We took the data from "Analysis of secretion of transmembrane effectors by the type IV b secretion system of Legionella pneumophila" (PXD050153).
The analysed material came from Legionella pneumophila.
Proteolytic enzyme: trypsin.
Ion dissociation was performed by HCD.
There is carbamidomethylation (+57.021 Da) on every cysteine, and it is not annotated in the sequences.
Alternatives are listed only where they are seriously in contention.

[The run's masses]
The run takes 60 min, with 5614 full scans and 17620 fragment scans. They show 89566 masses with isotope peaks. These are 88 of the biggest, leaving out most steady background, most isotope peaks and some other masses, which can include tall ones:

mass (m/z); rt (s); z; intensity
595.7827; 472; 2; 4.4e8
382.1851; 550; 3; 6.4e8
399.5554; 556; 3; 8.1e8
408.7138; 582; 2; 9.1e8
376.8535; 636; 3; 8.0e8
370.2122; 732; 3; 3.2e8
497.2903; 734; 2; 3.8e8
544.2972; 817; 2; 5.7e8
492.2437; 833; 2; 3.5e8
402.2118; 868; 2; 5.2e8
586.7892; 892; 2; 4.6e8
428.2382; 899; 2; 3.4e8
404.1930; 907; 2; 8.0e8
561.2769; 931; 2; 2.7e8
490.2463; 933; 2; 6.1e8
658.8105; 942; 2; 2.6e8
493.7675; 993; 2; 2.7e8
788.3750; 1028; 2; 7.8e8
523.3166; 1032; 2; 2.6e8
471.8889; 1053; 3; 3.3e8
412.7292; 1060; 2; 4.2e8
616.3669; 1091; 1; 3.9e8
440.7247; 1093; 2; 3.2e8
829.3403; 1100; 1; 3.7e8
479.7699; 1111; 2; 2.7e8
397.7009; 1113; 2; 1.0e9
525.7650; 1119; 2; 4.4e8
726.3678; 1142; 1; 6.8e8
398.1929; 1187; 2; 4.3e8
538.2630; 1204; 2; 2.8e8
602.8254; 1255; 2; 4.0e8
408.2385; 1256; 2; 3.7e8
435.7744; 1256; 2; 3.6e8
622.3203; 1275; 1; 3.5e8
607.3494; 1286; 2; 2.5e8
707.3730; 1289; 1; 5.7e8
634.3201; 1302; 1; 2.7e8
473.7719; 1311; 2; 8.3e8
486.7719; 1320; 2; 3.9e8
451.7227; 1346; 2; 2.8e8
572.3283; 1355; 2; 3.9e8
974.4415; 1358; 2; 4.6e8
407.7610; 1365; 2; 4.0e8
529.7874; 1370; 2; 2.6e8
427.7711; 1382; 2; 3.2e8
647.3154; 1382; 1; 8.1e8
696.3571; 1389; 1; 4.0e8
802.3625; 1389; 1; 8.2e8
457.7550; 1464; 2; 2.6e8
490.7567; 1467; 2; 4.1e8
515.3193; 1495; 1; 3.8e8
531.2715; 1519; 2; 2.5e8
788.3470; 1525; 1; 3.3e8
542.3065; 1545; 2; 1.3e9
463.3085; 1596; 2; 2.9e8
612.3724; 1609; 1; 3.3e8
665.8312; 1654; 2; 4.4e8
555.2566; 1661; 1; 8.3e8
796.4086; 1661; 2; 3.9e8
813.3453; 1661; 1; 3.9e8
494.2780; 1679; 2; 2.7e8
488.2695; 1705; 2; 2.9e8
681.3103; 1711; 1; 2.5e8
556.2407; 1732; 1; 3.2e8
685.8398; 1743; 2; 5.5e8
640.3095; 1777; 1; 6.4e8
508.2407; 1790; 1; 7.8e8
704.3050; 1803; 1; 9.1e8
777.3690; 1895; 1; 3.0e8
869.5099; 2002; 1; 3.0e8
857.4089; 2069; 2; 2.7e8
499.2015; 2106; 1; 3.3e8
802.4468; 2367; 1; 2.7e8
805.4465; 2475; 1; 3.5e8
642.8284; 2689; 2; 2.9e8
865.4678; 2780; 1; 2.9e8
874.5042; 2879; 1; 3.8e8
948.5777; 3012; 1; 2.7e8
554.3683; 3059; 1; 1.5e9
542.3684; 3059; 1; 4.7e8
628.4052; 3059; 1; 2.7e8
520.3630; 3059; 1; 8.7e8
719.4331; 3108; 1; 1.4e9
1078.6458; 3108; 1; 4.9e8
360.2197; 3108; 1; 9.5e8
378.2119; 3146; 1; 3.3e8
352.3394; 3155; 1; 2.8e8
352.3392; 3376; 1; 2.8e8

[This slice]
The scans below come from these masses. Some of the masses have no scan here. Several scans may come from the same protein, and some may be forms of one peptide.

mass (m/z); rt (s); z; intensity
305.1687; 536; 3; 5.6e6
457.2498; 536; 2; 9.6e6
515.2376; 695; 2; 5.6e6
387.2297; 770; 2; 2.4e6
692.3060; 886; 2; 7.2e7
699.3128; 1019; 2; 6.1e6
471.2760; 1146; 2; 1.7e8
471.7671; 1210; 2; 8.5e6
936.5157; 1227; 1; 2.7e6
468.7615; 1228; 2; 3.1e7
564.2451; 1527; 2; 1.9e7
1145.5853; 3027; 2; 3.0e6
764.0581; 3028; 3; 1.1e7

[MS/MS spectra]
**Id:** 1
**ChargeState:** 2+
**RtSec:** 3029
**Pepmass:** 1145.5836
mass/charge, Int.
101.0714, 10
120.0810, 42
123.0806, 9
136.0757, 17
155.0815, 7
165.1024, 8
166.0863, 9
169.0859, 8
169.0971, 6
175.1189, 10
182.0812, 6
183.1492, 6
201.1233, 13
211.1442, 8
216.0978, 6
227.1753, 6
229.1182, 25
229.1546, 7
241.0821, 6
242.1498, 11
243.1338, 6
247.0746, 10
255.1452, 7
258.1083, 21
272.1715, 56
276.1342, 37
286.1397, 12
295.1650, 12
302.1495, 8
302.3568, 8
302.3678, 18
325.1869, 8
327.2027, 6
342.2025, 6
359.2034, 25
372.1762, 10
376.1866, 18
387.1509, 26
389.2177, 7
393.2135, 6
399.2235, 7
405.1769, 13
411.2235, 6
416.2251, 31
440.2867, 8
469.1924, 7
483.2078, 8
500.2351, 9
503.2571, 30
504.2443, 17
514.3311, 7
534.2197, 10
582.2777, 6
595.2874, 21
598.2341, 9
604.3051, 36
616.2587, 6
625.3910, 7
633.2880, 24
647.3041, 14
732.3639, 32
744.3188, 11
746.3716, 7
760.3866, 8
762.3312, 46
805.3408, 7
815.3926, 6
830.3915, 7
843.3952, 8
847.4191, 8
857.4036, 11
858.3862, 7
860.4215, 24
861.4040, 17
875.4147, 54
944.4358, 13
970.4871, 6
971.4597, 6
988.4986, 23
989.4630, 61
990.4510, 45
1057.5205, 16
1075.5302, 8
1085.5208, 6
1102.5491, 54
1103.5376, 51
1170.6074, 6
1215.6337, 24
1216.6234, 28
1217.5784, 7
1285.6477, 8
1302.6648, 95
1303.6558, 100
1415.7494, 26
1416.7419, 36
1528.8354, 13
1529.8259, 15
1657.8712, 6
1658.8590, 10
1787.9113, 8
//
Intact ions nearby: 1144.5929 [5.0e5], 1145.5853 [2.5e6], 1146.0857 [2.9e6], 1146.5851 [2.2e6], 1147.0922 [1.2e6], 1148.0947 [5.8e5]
First choice: DLFQEELISLIEQQTSGSPR
How sure: high
Source protein: Tol-Pal system protein TolQ (tolQ, A0A2S6ERX1)
Peak annotations:
ion	m/z
Q immonium	101.0714
F immonium	120.0810
y(1)	175.1189
a(2)	201.1233
int. LI	227.1753
b(2)	229.1182
int. EL	243.1338
y(2)-NH3	255.1452
int. QE	258.1083
y(2)	272.1715
int. FQ	276.1342
y(3)	359.2034
int. EEL	372.1762
b(3)	376.1866
int. QEE	387.1509
int. LFQ	389.2177
int. FQE	405.1769
y(4)	416.2251
int. QEEL	500.2351
y(5)	503.2571
b(4)	504.2443
int. FQEE	534.2197
y(6)	604.3051
b(5)-NH3	616.2587
b(5)	633.2880
y(7)	732.3639
b(6)-H2O	744.3188
b(6)	762.3312
y(8)-NH3	843.3952
a(7)	847.4191
b(7)-H2O	857.4036
b(7)-NH3	858.3862
y(8)	860.4215
b(7)	875.4147
b(8)-H2O	970.4871
b(8)	988.4986
y(9)	989.4630
b(9)-H2O	1057.5205
b(9)	1075.5302
y(10)-NH3	1085.5208
y(10)	1102.5491
b(10)-H2O	1170.6074
y(11)	1215.6337
y(12)-NH3	1285.6477
y(12)	1302.6648
y(13)	1415.7494
y(13) iso1	1416.7419
y(14)	1528.8354
y(14) iso1	1529.8259
y(15)	1657.8712
b(15)	1787.9113

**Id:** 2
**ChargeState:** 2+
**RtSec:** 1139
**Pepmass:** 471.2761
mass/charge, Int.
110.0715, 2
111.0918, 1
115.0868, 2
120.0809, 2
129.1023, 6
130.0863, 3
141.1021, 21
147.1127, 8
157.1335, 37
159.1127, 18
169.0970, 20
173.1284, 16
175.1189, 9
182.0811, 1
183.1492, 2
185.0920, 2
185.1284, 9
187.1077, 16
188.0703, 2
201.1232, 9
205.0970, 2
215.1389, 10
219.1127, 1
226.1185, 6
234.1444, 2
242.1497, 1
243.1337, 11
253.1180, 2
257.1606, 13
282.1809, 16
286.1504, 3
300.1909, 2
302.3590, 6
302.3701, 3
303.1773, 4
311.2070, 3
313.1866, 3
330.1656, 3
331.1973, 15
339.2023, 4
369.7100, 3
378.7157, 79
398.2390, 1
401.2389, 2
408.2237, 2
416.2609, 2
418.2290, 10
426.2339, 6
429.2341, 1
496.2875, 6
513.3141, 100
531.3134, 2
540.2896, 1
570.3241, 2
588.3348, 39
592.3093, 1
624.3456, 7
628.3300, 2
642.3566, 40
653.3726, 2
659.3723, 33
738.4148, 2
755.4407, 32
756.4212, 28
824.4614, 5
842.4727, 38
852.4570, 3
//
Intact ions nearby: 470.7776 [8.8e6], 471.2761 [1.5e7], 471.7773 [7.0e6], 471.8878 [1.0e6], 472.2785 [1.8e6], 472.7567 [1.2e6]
First choice: VSIEPIQR
How sure: high
Source protein: Tol-Pal system protein TolQ (tolQ, A0A2S6ERX1)
Peak annotations:
ion	m/z
a(2)	159.1127
b(2)-H2O	169.0970
int. SI-CO	173.1284
y(1)	175.1189
b(2)	187.1077
int. SI	201.1232
int. IE-CO	215.1389
int. IQ	242.1497
int. IE	243.1337
y(4)++	257.1606
b(3)-H2O	282.1809
y(2)-NH3	286.1504
b(3)	300.1909
y(2)	303.1773
int. SIE	330.1656
int. PIQ	339.2023
y(6)-NH3++	369.7100
a(4)	401.2389
y(3)	416.2609
b(4)	429.2341
y(4)-NH3	496.2875
y(4)	513.3141
y(5)-H2O	624.3456
y(5)	642.3566
y(6)-NH3	738.4148
y(6)	755.4407
y(7)-H2O	824.4614
y(7)	842.4727

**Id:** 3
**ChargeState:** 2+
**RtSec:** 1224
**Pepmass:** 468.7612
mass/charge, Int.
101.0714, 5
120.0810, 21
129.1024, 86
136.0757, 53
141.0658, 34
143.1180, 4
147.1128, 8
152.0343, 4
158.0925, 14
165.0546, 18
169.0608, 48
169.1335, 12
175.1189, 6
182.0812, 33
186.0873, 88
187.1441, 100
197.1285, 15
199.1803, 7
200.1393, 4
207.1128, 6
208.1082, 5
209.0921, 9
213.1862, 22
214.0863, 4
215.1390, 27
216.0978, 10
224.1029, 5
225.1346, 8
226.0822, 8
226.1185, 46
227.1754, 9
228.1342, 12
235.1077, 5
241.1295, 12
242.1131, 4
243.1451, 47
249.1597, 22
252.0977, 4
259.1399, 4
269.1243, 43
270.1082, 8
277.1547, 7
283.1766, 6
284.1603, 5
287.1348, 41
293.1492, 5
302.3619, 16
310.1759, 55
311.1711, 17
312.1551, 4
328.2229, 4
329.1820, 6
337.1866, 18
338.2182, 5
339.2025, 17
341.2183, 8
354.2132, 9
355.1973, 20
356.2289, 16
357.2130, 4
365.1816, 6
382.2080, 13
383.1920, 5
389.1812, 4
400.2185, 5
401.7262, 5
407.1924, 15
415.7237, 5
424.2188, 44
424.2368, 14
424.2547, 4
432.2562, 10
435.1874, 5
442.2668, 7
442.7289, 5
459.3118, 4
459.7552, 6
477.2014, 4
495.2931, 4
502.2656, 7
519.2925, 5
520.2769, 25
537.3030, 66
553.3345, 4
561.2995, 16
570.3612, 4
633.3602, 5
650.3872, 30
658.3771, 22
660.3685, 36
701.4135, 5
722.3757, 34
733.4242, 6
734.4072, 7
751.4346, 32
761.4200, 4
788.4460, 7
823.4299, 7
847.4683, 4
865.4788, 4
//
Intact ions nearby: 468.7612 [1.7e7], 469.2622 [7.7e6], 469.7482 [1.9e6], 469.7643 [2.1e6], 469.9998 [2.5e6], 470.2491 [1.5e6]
First choice: ANTLLNKY
How sure: high
Source protein: Tol-Pal system protein TolQ (tolQ, A0A2S6ERX1)
Peak annotations:
ion	m/z
Y immonium	136.0757
a(2)	158.0925
b(2)-NH3	169.0608
y(1)	182.0812
b(2)	186.0873
int. TL-CO	187.1441
int. TL-H2O	197.1285
int. LL-CO	199.1803
int. LN-CO	200.1393
int. TL	215.1390
int. NT	216.0978
int. LL	227.1754
int. LN	228.1342
int. NK	243.1451
a(3)	259.1399
b(3)-H2O	269.1243
b(3)-NH3	270.1082
b(3)	287.1348
y(2)-NH3	293.1492
y(2)	310.1759
int. NTL-H2O	311.1711
int. TLL	328.2229
int. NTL	329.1820
int. LLN	341.2183
int. LNK	356.2289
b(4)-H2O	382.2080
b(4)-NH3	383.1920
b(4)	400.2185
y(3)-NH3	407.1924
y(3)	424.2188
y(7)-H2O++	424.2368
int. NTLL	442.2668
precursor-H2O++	459.7552
b(5)-H2O	495.2931
y(4)-H2O	519.2925
y(4)-NH3	520.2769
y(4)	537.3030
y(5)-NH3	633.3602
y(5)	650.3872
y(6)-H2O	733.4242
y(6)-NH3	734.4072
y(6)	751.4346
y(7)-H2O	847.4683
y(7)	865.4788

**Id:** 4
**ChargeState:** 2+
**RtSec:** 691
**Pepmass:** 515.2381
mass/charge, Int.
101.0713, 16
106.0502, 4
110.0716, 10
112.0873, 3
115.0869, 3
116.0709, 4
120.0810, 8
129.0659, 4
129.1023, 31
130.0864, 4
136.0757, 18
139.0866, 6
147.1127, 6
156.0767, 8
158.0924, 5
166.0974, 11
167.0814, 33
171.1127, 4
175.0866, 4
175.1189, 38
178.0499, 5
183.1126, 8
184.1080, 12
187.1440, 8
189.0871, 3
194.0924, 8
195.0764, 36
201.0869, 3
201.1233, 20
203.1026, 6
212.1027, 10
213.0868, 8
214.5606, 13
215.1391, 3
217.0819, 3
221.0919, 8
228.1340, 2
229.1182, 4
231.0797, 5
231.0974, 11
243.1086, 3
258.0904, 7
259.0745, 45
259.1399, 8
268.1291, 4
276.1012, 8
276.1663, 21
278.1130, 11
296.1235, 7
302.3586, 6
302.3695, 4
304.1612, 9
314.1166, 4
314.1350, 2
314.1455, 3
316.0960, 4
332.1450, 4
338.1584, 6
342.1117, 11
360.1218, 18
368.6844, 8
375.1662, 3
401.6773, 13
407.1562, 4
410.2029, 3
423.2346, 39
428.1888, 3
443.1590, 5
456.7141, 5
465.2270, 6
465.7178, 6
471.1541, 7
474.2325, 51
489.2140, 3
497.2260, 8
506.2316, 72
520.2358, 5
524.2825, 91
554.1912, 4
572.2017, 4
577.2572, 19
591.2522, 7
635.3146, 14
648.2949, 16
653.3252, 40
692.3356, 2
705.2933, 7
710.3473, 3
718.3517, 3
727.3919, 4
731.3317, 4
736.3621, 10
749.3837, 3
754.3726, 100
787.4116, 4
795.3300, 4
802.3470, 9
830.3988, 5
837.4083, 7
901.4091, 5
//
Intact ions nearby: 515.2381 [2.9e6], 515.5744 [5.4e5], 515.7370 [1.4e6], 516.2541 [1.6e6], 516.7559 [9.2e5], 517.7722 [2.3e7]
First choice: QM[Oxidation]TETFTR
How sure: high
Source protein: Tol-Pal system protein TolQ (tolQ, A0A2S6ERX1)
Peak annotations:
ion	m/z
a(1)	101.0713
R-NH3 immonium	112.0873
F immonium	120.0810
y(1)-NH3	158.0924
y(1)	175.1189
int. TE-CO	203.1026
b(2)-CH4SO	212.1027
int. TE-H2O	213.0868
int. TE	231.0974
b(2)-H2O	258.0904
b(2)-NH3	259.0745
y(2)-NH3	259.1399
b(2)	276.1012
y(2)	276.1663
int. TET-H2O	314.1350
int. TET	332.1450
b(3)-NH3	360.1218
y(6)-H2O++	368.6844
y(3)	423.2346
precursor-H2O++	506.2316
y(4)	524.2825
y(5)-H2O	635.3146
y(5)	653.3252
y(6)-H2O	736.3621
y(6)	754.3726
y(7)-CH4SO	837.4083
y(7)	901.4091

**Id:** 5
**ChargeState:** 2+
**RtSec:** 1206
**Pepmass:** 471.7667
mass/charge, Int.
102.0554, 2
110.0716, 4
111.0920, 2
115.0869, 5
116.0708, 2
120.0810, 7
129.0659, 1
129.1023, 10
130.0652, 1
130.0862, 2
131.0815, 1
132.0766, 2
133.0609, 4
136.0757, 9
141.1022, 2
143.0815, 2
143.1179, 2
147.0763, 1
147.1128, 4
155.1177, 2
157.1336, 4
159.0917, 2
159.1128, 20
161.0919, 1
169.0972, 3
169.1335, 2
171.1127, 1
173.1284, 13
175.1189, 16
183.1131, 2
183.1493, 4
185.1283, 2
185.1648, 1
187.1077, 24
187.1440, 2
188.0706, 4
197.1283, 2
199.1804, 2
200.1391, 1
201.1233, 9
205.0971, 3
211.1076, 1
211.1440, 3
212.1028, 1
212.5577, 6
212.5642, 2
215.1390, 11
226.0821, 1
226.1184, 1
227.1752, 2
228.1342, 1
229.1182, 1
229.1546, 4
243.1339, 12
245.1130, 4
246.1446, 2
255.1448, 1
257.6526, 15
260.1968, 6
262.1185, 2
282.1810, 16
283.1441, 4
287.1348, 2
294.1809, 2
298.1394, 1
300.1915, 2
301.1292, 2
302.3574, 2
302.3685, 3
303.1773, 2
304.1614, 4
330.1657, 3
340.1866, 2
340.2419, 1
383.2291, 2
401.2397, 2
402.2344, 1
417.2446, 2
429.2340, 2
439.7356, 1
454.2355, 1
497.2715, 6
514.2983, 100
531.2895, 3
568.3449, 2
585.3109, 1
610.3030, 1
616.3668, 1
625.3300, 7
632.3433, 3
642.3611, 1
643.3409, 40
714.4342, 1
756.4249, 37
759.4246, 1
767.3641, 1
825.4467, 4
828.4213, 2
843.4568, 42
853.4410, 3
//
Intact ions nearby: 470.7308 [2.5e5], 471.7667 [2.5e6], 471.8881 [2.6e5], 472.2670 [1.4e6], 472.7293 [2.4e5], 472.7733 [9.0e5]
Relative to scan 2, the neutral mass is about 0.98 Da heavier. Shared peaks include scan 2's b(2), b(3), b(4) and y(1). Shifted by that mass, divided by the ion's charge: that scan's y(2) to 304.1614, y(3) to 417.2446, y(4) to 514.2983, y(4)++ to 257.6526, y(5) to 643.3409.
First choice: VSIEPIQ[Deamidated]R
How sure: high
Source protein: Tol-Pal system protein TolQ (tolQ, A0A2S6ERX1)
Peak annotations:
ion	m/z
E immonium	102.0554
a(2)	159.1128
b(2)-H2O	169.0972
int. SI-CO	173.1284
y(1)	175.1189
int. SI-H2O	183.1131
int. PI-CO	183.1493
b(2)	187.1077
int. SI	201.1233
int. PI	211.1440
int. IE-CO	215.1390
int. IE	243.1339
y(4)++	257.6526
b(3)-H2O	282.1810
y(2)-NH3	287.1348
b(3)	300.1915
y(2)	304.1614
int. SIE	330.1657
int. IEP	340.1866
a(4)	401.2397
y(3)	417.2446
b(4)	429.2340
y(4)-NH3	497.2715
y(4)	514.2983
y(5)-H2O	625.3300
y(5)	643.3409
y(6)	756.4249
y(7)-H2O	825.4467
y(7)	843.4568

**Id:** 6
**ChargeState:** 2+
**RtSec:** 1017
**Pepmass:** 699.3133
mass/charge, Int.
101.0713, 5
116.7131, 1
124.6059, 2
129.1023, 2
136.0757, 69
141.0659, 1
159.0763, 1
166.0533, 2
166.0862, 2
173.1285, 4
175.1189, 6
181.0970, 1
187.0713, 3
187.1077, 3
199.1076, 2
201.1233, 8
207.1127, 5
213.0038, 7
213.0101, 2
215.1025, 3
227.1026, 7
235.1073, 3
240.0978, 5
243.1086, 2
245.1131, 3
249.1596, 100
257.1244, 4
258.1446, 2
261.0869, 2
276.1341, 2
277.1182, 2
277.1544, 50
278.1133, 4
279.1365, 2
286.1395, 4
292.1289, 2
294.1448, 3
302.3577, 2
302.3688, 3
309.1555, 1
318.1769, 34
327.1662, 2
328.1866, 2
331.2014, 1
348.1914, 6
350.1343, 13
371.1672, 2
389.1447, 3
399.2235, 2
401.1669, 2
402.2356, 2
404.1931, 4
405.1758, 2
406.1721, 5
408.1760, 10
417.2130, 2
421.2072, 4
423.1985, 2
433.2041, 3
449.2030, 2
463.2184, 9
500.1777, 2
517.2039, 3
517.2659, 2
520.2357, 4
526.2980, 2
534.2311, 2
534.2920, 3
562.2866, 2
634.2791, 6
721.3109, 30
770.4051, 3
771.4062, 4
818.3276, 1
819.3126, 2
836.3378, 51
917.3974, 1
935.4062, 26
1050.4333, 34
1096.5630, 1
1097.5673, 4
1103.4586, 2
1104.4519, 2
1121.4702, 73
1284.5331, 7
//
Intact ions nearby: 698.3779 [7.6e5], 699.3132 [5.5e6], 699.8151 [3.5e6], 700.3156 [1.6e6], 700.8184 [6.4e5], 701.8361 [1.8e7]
First choice: LYADVDSNSDE[Methyl]R
How sure: fairly high
Source protein: Tol-Pal system protein TolQ (tolQ, A0A2S6ERX1)
Peak annotations:
ion	m/z
Y immonium	136.0757
int. AD-CO	159.0763
y(1)	175.1189
int. AD	187.0713
int. DV-CO	187.1077
int. YA-CO	207.1127
int. DV	215.1025
int. YA	235.1073
a(2)	249.1596
b(2)	277.1544
int. ADV	286.1395
y(2)	318.1769
b(3)	348.1914
int. YAD	350.1343
int. ADVD	401.1669
y(3)	433.2041
int. YADV	449.2030
b(4)	463.2184
y(9)-NH3++	517.2039
y(4)	520.2357
a(5)	534.2920
b(5)	562.2866
y(5)	634.2791
y(6)	721.3109
y(7)-H2O	818.3276
y(7)-NH3	819.3126
y(7)	836.3378
y(8)-H2O	917.3974
y(8)	935.4062
y(9)	1050.4333
y(10)-H2O	1103.4586
y(10)-NH3	1104.4519
y(10)	1121.4702
y(11)	1284.5331

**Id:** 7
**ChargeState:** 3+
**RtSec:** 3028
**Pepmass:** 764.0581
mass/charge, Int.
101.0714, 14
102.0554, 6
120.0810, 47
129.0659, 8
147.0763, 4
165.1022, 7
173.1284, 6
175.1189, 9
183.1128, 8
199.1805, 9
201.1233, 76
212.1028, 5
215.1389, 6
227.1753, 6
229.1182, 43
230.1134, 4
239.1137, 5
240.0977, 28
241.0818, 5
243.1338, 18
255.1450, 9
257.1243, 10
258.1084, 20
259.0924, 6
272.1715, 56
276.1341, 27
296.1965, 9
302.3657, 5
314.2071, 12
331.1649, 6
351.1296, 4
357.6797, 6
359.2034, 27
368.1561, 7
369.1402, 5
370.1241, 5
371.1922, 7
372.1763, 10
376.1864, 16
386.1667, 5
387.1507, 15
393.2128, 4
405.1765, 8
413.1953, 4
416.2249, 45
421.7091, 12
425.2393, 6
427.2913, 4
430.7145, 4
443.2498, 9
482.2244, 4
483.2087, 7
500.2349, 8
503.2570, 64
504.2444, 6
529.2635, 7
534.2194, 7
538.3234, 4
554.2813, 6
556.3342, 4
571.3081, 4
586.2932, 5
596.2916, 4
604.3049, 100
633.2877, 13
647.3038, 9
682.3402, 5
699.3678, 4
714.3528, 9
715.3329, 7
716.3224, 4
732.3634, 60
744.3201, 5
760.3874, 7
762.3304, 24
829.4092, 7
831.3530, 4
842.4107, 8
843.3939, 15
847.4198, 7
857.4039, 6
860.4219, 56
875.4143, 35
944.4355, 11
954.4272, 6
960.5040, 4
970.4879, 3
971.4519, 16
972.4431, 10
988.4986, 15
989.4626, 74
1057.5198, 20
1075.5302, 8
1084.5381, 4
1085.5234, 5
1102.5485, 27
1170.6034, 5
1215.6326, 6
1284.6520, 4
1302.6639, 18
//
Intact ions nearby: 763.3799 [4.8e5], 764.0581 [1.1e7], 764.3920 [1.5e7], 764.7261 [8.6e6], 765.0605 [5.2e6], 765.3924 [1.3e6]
The same neutral mass as scan 1, in a different charge state and at about the same time. Recurring here: that scan's y(5), y(6), y(7), y(8), y(9), y(10), y(11) and y(12).
First choice: DLFQEELISLIEQQTSGSPR
How sure: high
Source protein: Tol-Pal system protein TolQ (tolQ, A0A2S6ERX1)
Peak annotations:
ion	m/z
Q immonium	101.0714
E immonium	102.0554
F immonium	120.0810
y(1)	175.1189
int. LI-CO	199.1805
a(2)	201.1233
int. QT-H2O	212.1028
int. EL-CO	215.1389
int. LI	227.1753
b(2)	229.1182
int. QT	230.1134
int. QE-H2O	240.0977
int. EE-H2O	241.0818
int. EL	243.1338
y(2)-NH3	255.1450
int. QQ	257.1243
int. QE	258.1084
int. EE	259.0924
y(2)	272.1715
int. FQ	276.1341
int. LIS-H2O	296.1965
int. LIS	314.2071
y(7)-H2O++	357.6797
y(3)	359.2034
int. EQQ-H2O	368.1561
int. QEE-H2O	369.1402
int. IEQ	371.1922
int. EEL	372.1763
b(3)	376.1864
int. EQQ	386.1667
int. QEE	387.1507
int. FQE	405.1765
y(4)	416.2249
y(8)-H2O++	421.7091
int. LISL	427.2913
y(8)++	430.7145
int. ELIS	443.2498
int. QEEL	500.2349
y(5)	503.2570
b(4)	504.2444
int. FQEE	534.2194
y(6)-H2O	586.2932
y(6)	604.3049
b(5)	633.2877
y(13)-H2O++	699.3678
y(7)-H2O	714.3528
y(7)-NH3	715.3329
y(7)	732.3634
b(6)-H2O	744.3201
b(6)	762.3304
y(8)-H2O	842.4107
y(8)-NH3	843.3939
a(7)	847.4198
b(7)-H2O	857.4039
y(8)	860.4219
b(7)	875.4143
a(8)	960.5040
b(8)-H2O	970.4879
y(9)-H2O	971.4519
y(9)-NH3	972.4431
b(8)	988.4986
y(9)	989.4626
b(9)-H2O	1057.5198
b(9)	1075.5302
y(10)-H2O	1084.5381
y(10)-NH3	1085.5234
y(10)	1102.5485
b(10)-H2O	1170.6034
y(11)	1215.6326
y(12)	1302.6639

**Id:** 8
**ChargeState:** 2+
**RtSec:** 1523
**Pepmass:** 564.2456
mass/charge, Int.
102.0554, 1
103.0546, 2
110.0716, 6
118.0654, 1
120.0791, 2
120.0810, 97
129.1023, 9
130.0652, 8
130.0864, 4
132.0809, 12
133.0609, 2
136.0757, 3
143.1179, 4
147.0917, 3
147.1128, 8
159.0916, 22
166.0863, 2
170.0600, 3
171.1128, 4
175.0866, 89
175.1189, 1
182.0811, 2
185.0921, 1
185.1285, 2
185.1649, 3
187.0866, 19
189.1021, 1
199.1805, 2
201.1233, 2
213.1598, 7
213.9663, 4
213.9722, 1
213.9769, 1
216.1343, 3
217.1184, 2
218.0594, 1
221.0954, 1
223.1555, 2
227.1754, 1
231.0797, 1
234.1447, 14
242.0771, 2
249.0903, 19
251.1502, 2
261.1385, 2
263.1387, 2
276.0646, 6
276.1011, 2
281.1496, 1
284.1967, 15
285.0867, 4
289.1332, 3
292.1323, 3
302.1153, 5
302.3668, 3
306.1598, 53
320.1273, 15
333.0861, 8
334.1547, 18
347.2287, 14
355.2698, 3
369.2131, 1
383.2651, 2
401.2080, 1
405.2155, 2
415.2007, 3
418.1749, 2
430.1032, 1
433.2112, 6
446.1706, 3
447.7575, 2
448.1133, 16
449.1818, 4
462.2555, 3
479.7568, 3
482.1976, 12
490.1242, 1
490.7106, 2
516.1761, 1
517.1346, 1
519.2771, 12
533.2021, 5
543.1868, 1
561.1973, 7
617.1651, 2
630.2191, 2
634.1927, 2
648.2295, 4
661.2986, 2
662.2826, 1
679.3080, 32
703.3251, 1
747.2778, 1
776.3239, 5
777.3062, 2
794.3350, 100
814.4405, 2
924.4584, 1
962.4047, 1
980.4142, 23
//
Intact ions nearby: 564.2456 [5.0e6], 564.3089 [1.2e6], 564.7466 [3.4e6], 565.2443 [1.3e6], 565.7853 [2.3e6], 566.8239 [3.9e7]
First choice: FWDCGDLSK
How sure: high
Source protein: Tol-Pal system protein TolQ (tolQ, A0A2S6ERX1)
Peak annotations:
ion	m/z
F immonium	120.0810
y(1)-H2O	129.1023
y(1)-NH3	130.0864
y(1)	147.1128
W immonium	159.0916
int. LS	201.1233
y(2)-H2O	216.1343
y(2)-NH3	217.1184
int. CG	218.0594
y(2)	234.1447
int. DC	276.0646
int. WD	302.1153
a(2)	306.1598
int. DCG	333.0861
b(2)	334.1547
y(3)	347.2287
int. CGDL	446.1706
int. DCGD	448.1133
b(3)	449.1818
y(4)	462.2555
y(8)-NH3++	482.1976
y(8)++	490.7106
y(5)	519.2771
b(5)-H2O	648.2295
y(6)-H2O	661.2986
y(6)-NH3	662.2826
y(6)	679.3080
y(7)-H2O	776.3239
y(7)-NH3	777.3062
y(7)	794.3350
y(8)-H2O	962.4047
y(8)	980.4142

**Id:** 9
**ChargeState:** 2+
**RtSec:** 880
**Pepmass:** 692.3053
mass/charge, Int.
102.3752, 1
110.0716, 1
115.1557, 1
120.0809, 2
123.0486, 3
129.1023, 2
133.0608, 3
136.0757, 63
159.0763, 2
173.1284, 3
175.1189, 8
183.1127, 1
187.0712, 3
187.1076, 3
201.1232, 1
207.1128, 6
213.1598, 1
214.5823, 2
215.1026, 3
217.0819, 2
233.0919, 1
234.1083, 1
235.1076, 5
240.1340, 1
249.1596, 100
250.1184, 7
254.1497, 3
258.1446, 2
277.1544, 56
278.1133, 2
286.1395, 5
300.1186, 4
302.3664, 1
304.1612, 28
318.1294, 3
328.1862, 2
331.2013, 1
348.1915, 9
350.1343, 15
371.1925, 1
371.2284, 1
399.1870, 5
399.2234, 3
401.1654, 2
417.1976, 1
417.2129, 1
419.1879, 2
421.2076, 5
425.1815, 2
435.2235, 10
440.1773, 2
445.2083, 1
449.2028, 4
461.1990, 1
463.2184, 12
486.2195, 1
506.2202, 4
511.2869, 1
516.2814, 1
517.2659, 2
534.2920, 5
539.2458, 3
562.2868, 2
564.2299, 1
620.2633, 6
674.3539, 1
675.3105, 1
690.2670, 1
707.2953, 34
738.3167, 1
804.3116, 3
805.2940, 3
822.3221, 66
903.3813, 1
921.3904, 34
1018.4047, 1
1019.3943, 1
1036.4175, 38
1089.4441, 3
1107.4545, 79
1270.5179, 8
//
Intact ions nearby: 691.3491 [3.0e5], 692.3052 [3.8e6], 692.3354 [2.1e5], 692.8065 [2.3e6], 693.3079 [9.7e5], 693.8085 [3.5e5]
Compared with scan 6, this peptide measures about 14.02 Da lighter. Shared peaks include that scan's b(2), b(3), b(4), b(5) and y(1). Moved by the same mass: scan 6's y(2) to 304.1612, y(3) to 419.1879, y(4) to 506.2202, y(5) to 620.2633, y(6) to 707.2953.
First choice: LYADVDSNSDER
How sure: high
Source protein: Tol-Pal system protein TolQ (tolQ, A0A2S6ERX1)
Peak annotations:
ion	m/z
Y immonium	136.0757
int. AD-CO	159.0763
y(1)	175.1189
int. AD	187.0712
int. DV-CO	187.1076
int. YA-CO	207.1128
int. DV	215.1026
int. YA	235.1076
a(2)	249.1596
b(2)	277.1544
int. ADV	286.1395
y(2)	304.1612
b(3)	348.1915
int. YAD	350.1343
int. ADVD	401.1654
y(3)	419.1879
a(4)	435.2235
b(4)-H2O	445.2083
int. YADV	449.2028
y(8)++	461.1990
b(4)	463.2184
y(4)	506.2202
a(5)	534.2920
b(5)	562.2868
y(5)	620.2633
y(6)-NH3	690.2670
y(6)	707.2953
y(7)-H2O	804.3116
y(7)-NH3	805.2940
y(7)	822.3221
y(8)-H2O	903.3813
y(8)	921.3904
y(9)-H2O	1018.4047
y(9)-NH3	1019.3943
y(9)	1036.4175
y(10)-H2O	1089.4441
y(10)	1107.4545
y(11)	1270.5179

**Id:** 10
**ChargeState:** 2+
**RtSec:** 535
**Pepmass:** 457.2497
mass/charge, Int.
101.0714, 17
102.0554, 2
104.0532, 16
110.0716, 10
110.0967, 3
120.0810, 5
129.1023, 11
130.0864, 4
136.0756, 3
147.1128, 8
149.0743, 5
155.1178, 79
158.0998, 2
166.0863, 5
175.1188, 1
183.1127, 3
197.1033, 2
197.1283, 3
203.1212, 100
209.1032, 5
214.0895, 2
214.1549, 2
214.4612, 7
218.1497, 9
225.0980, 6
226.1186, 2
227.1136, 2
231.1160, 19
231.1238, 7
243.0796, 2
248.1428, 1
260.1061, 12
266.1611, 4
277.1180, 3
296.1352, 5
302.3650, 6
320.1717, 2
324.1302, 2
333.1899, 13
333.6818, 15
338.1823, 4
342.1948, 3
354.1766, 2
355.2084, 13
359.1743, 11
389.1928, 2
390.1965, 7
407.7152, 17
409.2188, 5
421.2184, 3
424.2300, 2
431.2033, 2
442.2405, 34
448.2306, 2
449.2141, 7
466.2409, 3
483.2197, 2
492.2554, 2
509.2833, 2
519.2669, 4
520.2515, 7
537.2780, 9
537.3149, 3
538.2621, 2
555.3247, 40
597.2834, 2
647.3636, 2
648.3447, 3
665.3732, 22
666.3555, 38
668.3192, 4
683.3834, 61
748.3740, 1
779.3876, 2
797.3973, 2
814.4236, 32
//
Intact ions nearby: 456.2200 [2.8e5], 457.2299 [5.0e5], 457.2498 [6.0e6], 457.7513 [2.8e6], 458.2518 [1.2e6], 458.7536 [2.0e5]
First choice: VMQISHAK
How sure: high
Source protein: Tol-Pal system protein TolQ (tolQ, A0A2S6ERX1)
Peak annotations:
ion	m/z
Q immonium	101.0714
M immonium	104.0532
H immonium	110.0716
y(1)-H2O	129.1023
y(1)-NH3	130.0864
y(1)	147.1128
int. SH-CO	197.1033
a(2)	203.1212
int. HA	209.1032
y(2)	218.1497
int. SH	225.0980
b(2)	231.1160
int. MQ	260.1061
int. SHA	296.1352
y(6)-H2O++	333.1899
y(6)-NH3++	333.6818
y(3)-NH3	338.1823
y(6)++	342.1948
y(3)	355.2084
b(3)	359.1743
y(7)++	407.7152
int. ISHA	409.2188
y(4)-H2O	424.2300
y(4)	442.2405
int. QISH	466.2409
y(5)-H2O	537.3149
y(5)	555.3247
y(6)-H2O	665.3732
y(6)-NH3	666.3555
y(6)	683.3834
y(7)-NH3	797.3973
y(7)	814.4236

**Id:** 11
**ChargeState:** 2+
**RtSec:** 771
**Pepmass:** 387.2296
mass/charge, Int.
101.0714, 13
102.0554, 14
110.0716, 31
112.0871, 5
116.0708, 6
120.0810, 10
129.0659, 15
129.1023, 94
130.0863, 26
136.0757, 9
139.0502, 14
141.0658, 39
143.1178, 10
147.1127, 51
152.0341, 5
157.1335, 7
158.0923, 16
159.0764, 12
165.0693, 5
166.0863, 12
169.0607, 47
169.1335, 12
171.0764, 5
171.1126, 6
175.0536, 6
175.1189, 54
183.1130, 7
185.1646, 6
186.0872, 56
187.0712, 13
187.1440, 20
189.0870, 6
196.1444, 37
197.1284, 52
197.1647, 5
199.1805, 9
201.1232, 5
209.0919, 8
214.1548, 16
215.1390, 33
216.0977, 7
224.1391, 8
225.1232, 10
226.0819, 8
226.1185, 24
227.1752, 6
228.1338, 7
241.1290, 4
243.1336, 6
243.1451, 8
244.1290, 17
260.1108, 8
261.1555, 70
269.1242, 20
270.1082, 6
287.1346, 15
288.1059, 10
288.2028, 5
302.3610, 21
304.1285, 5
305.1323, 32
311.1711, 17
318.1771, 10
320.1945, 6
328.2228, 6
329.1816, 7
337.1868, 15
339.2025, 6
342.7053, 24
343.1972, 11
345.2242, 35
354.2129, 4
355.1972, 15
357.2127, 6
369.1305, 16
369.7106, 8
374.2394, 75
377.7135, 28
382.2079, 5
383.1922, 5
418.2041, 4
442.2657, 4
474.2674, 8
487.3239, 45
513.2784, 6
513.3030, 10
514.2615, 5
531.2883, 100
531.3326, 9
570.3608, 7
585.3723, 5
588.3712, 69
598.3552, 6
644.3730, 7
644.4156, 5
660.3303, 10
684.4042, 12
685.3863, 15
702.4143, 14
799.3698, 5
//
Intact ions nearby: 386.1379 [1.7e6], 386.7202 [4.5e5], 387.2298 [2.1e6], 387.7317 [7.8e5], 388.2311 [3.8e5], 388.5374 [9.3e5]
Against scan 3, this peptide measures about 163.06 Da lighter. The peaks in common include scan 3's b(2) and b(3). Moved by the same mass: scan 3's y(2) to 147.1127 (y(1) here), y(3) to 261.1555 (y(2) here), y(4) to 374.2394 (y(3) here), y(5) to 487.3239 (y(4) here), y(6) to 588.3712 (y(5) here).
First choice: ANTLLNK
How sure: high
Source protein: Tol-Pal system protein TolQ (tolQ, A0A2S6ERX1)
Peak annotations:
ion	m/z
y(1)-H2O	129.1023
y(1)-NH3	130.0863
y(1)	147.1127
a(2)	158.0923
b(2)-NH3	169.0607
b(2)	186.0872
y(2)-H2O	243.1451
y(2)-NH3	244.1290
y(2)	261.1555
b(3)-H2O	269.1242
b(3)-NH3	270.1082
b(3)	287.1346
int. NTL-H2O	311.1711
int. TLL	328.2228
int. NTL	329.1816
y(6)-H2O++	342.7053
y(6)-NH3++	343.1972
y(3)-NH3	357.2127
y(3)	374.2394
b(4)-H2O	382.2079
b(4)-NH3	383.1922
int. NTLL	442.2657
y(4)	487.3239
b(5)	513.3030
y(5)-H2O	570.3608
y(5)	588.3712
y(6)-H2O	684.4042
y(6)-NH3	685.3863
y(6)	702.4143

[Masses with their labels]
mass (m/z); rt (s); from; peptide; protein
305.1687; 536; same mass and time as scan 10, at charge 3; VMQISHAK; tolQ
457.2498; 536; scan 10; VMQISHAK; tolQ
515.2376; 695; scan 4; QM[Oxidation]TETFTR; tolQ
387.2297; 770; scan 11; ANTLLNK; tolQ
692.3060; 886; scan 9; LYADVDSNSDER; tolQ
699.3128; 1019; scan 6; LYADVDSNSDE[Methyl]R; tolQ
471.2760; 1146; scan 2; VSIEPIQR; tolQ
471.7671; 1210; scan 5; VSIEPIQ[Deamidated]R; tolQ
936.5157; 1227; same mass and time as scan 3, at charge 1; ANTLLNKY; tolQ
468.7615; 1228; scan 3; ANTLLNKY; tolQ
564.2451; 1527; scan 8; FWDCGDLSK; tolQ
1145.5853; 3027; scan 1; DLFQEELISLIEQQTSGSPR; tolQ
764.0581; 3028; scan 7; DLFQEELISLIEQQTSGSPR; tolQ

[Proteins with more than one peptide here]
- Scans 1, 2, 3, 4, 5, 6, 7, 8, 9, 10 and 11: 8 peptides of Tol-Pal system protein TolQ (tolQ, A0A2S6ERX1). These scans cover residues 53-60, 62-82, 105-120 and 201-228 of its 229 residues.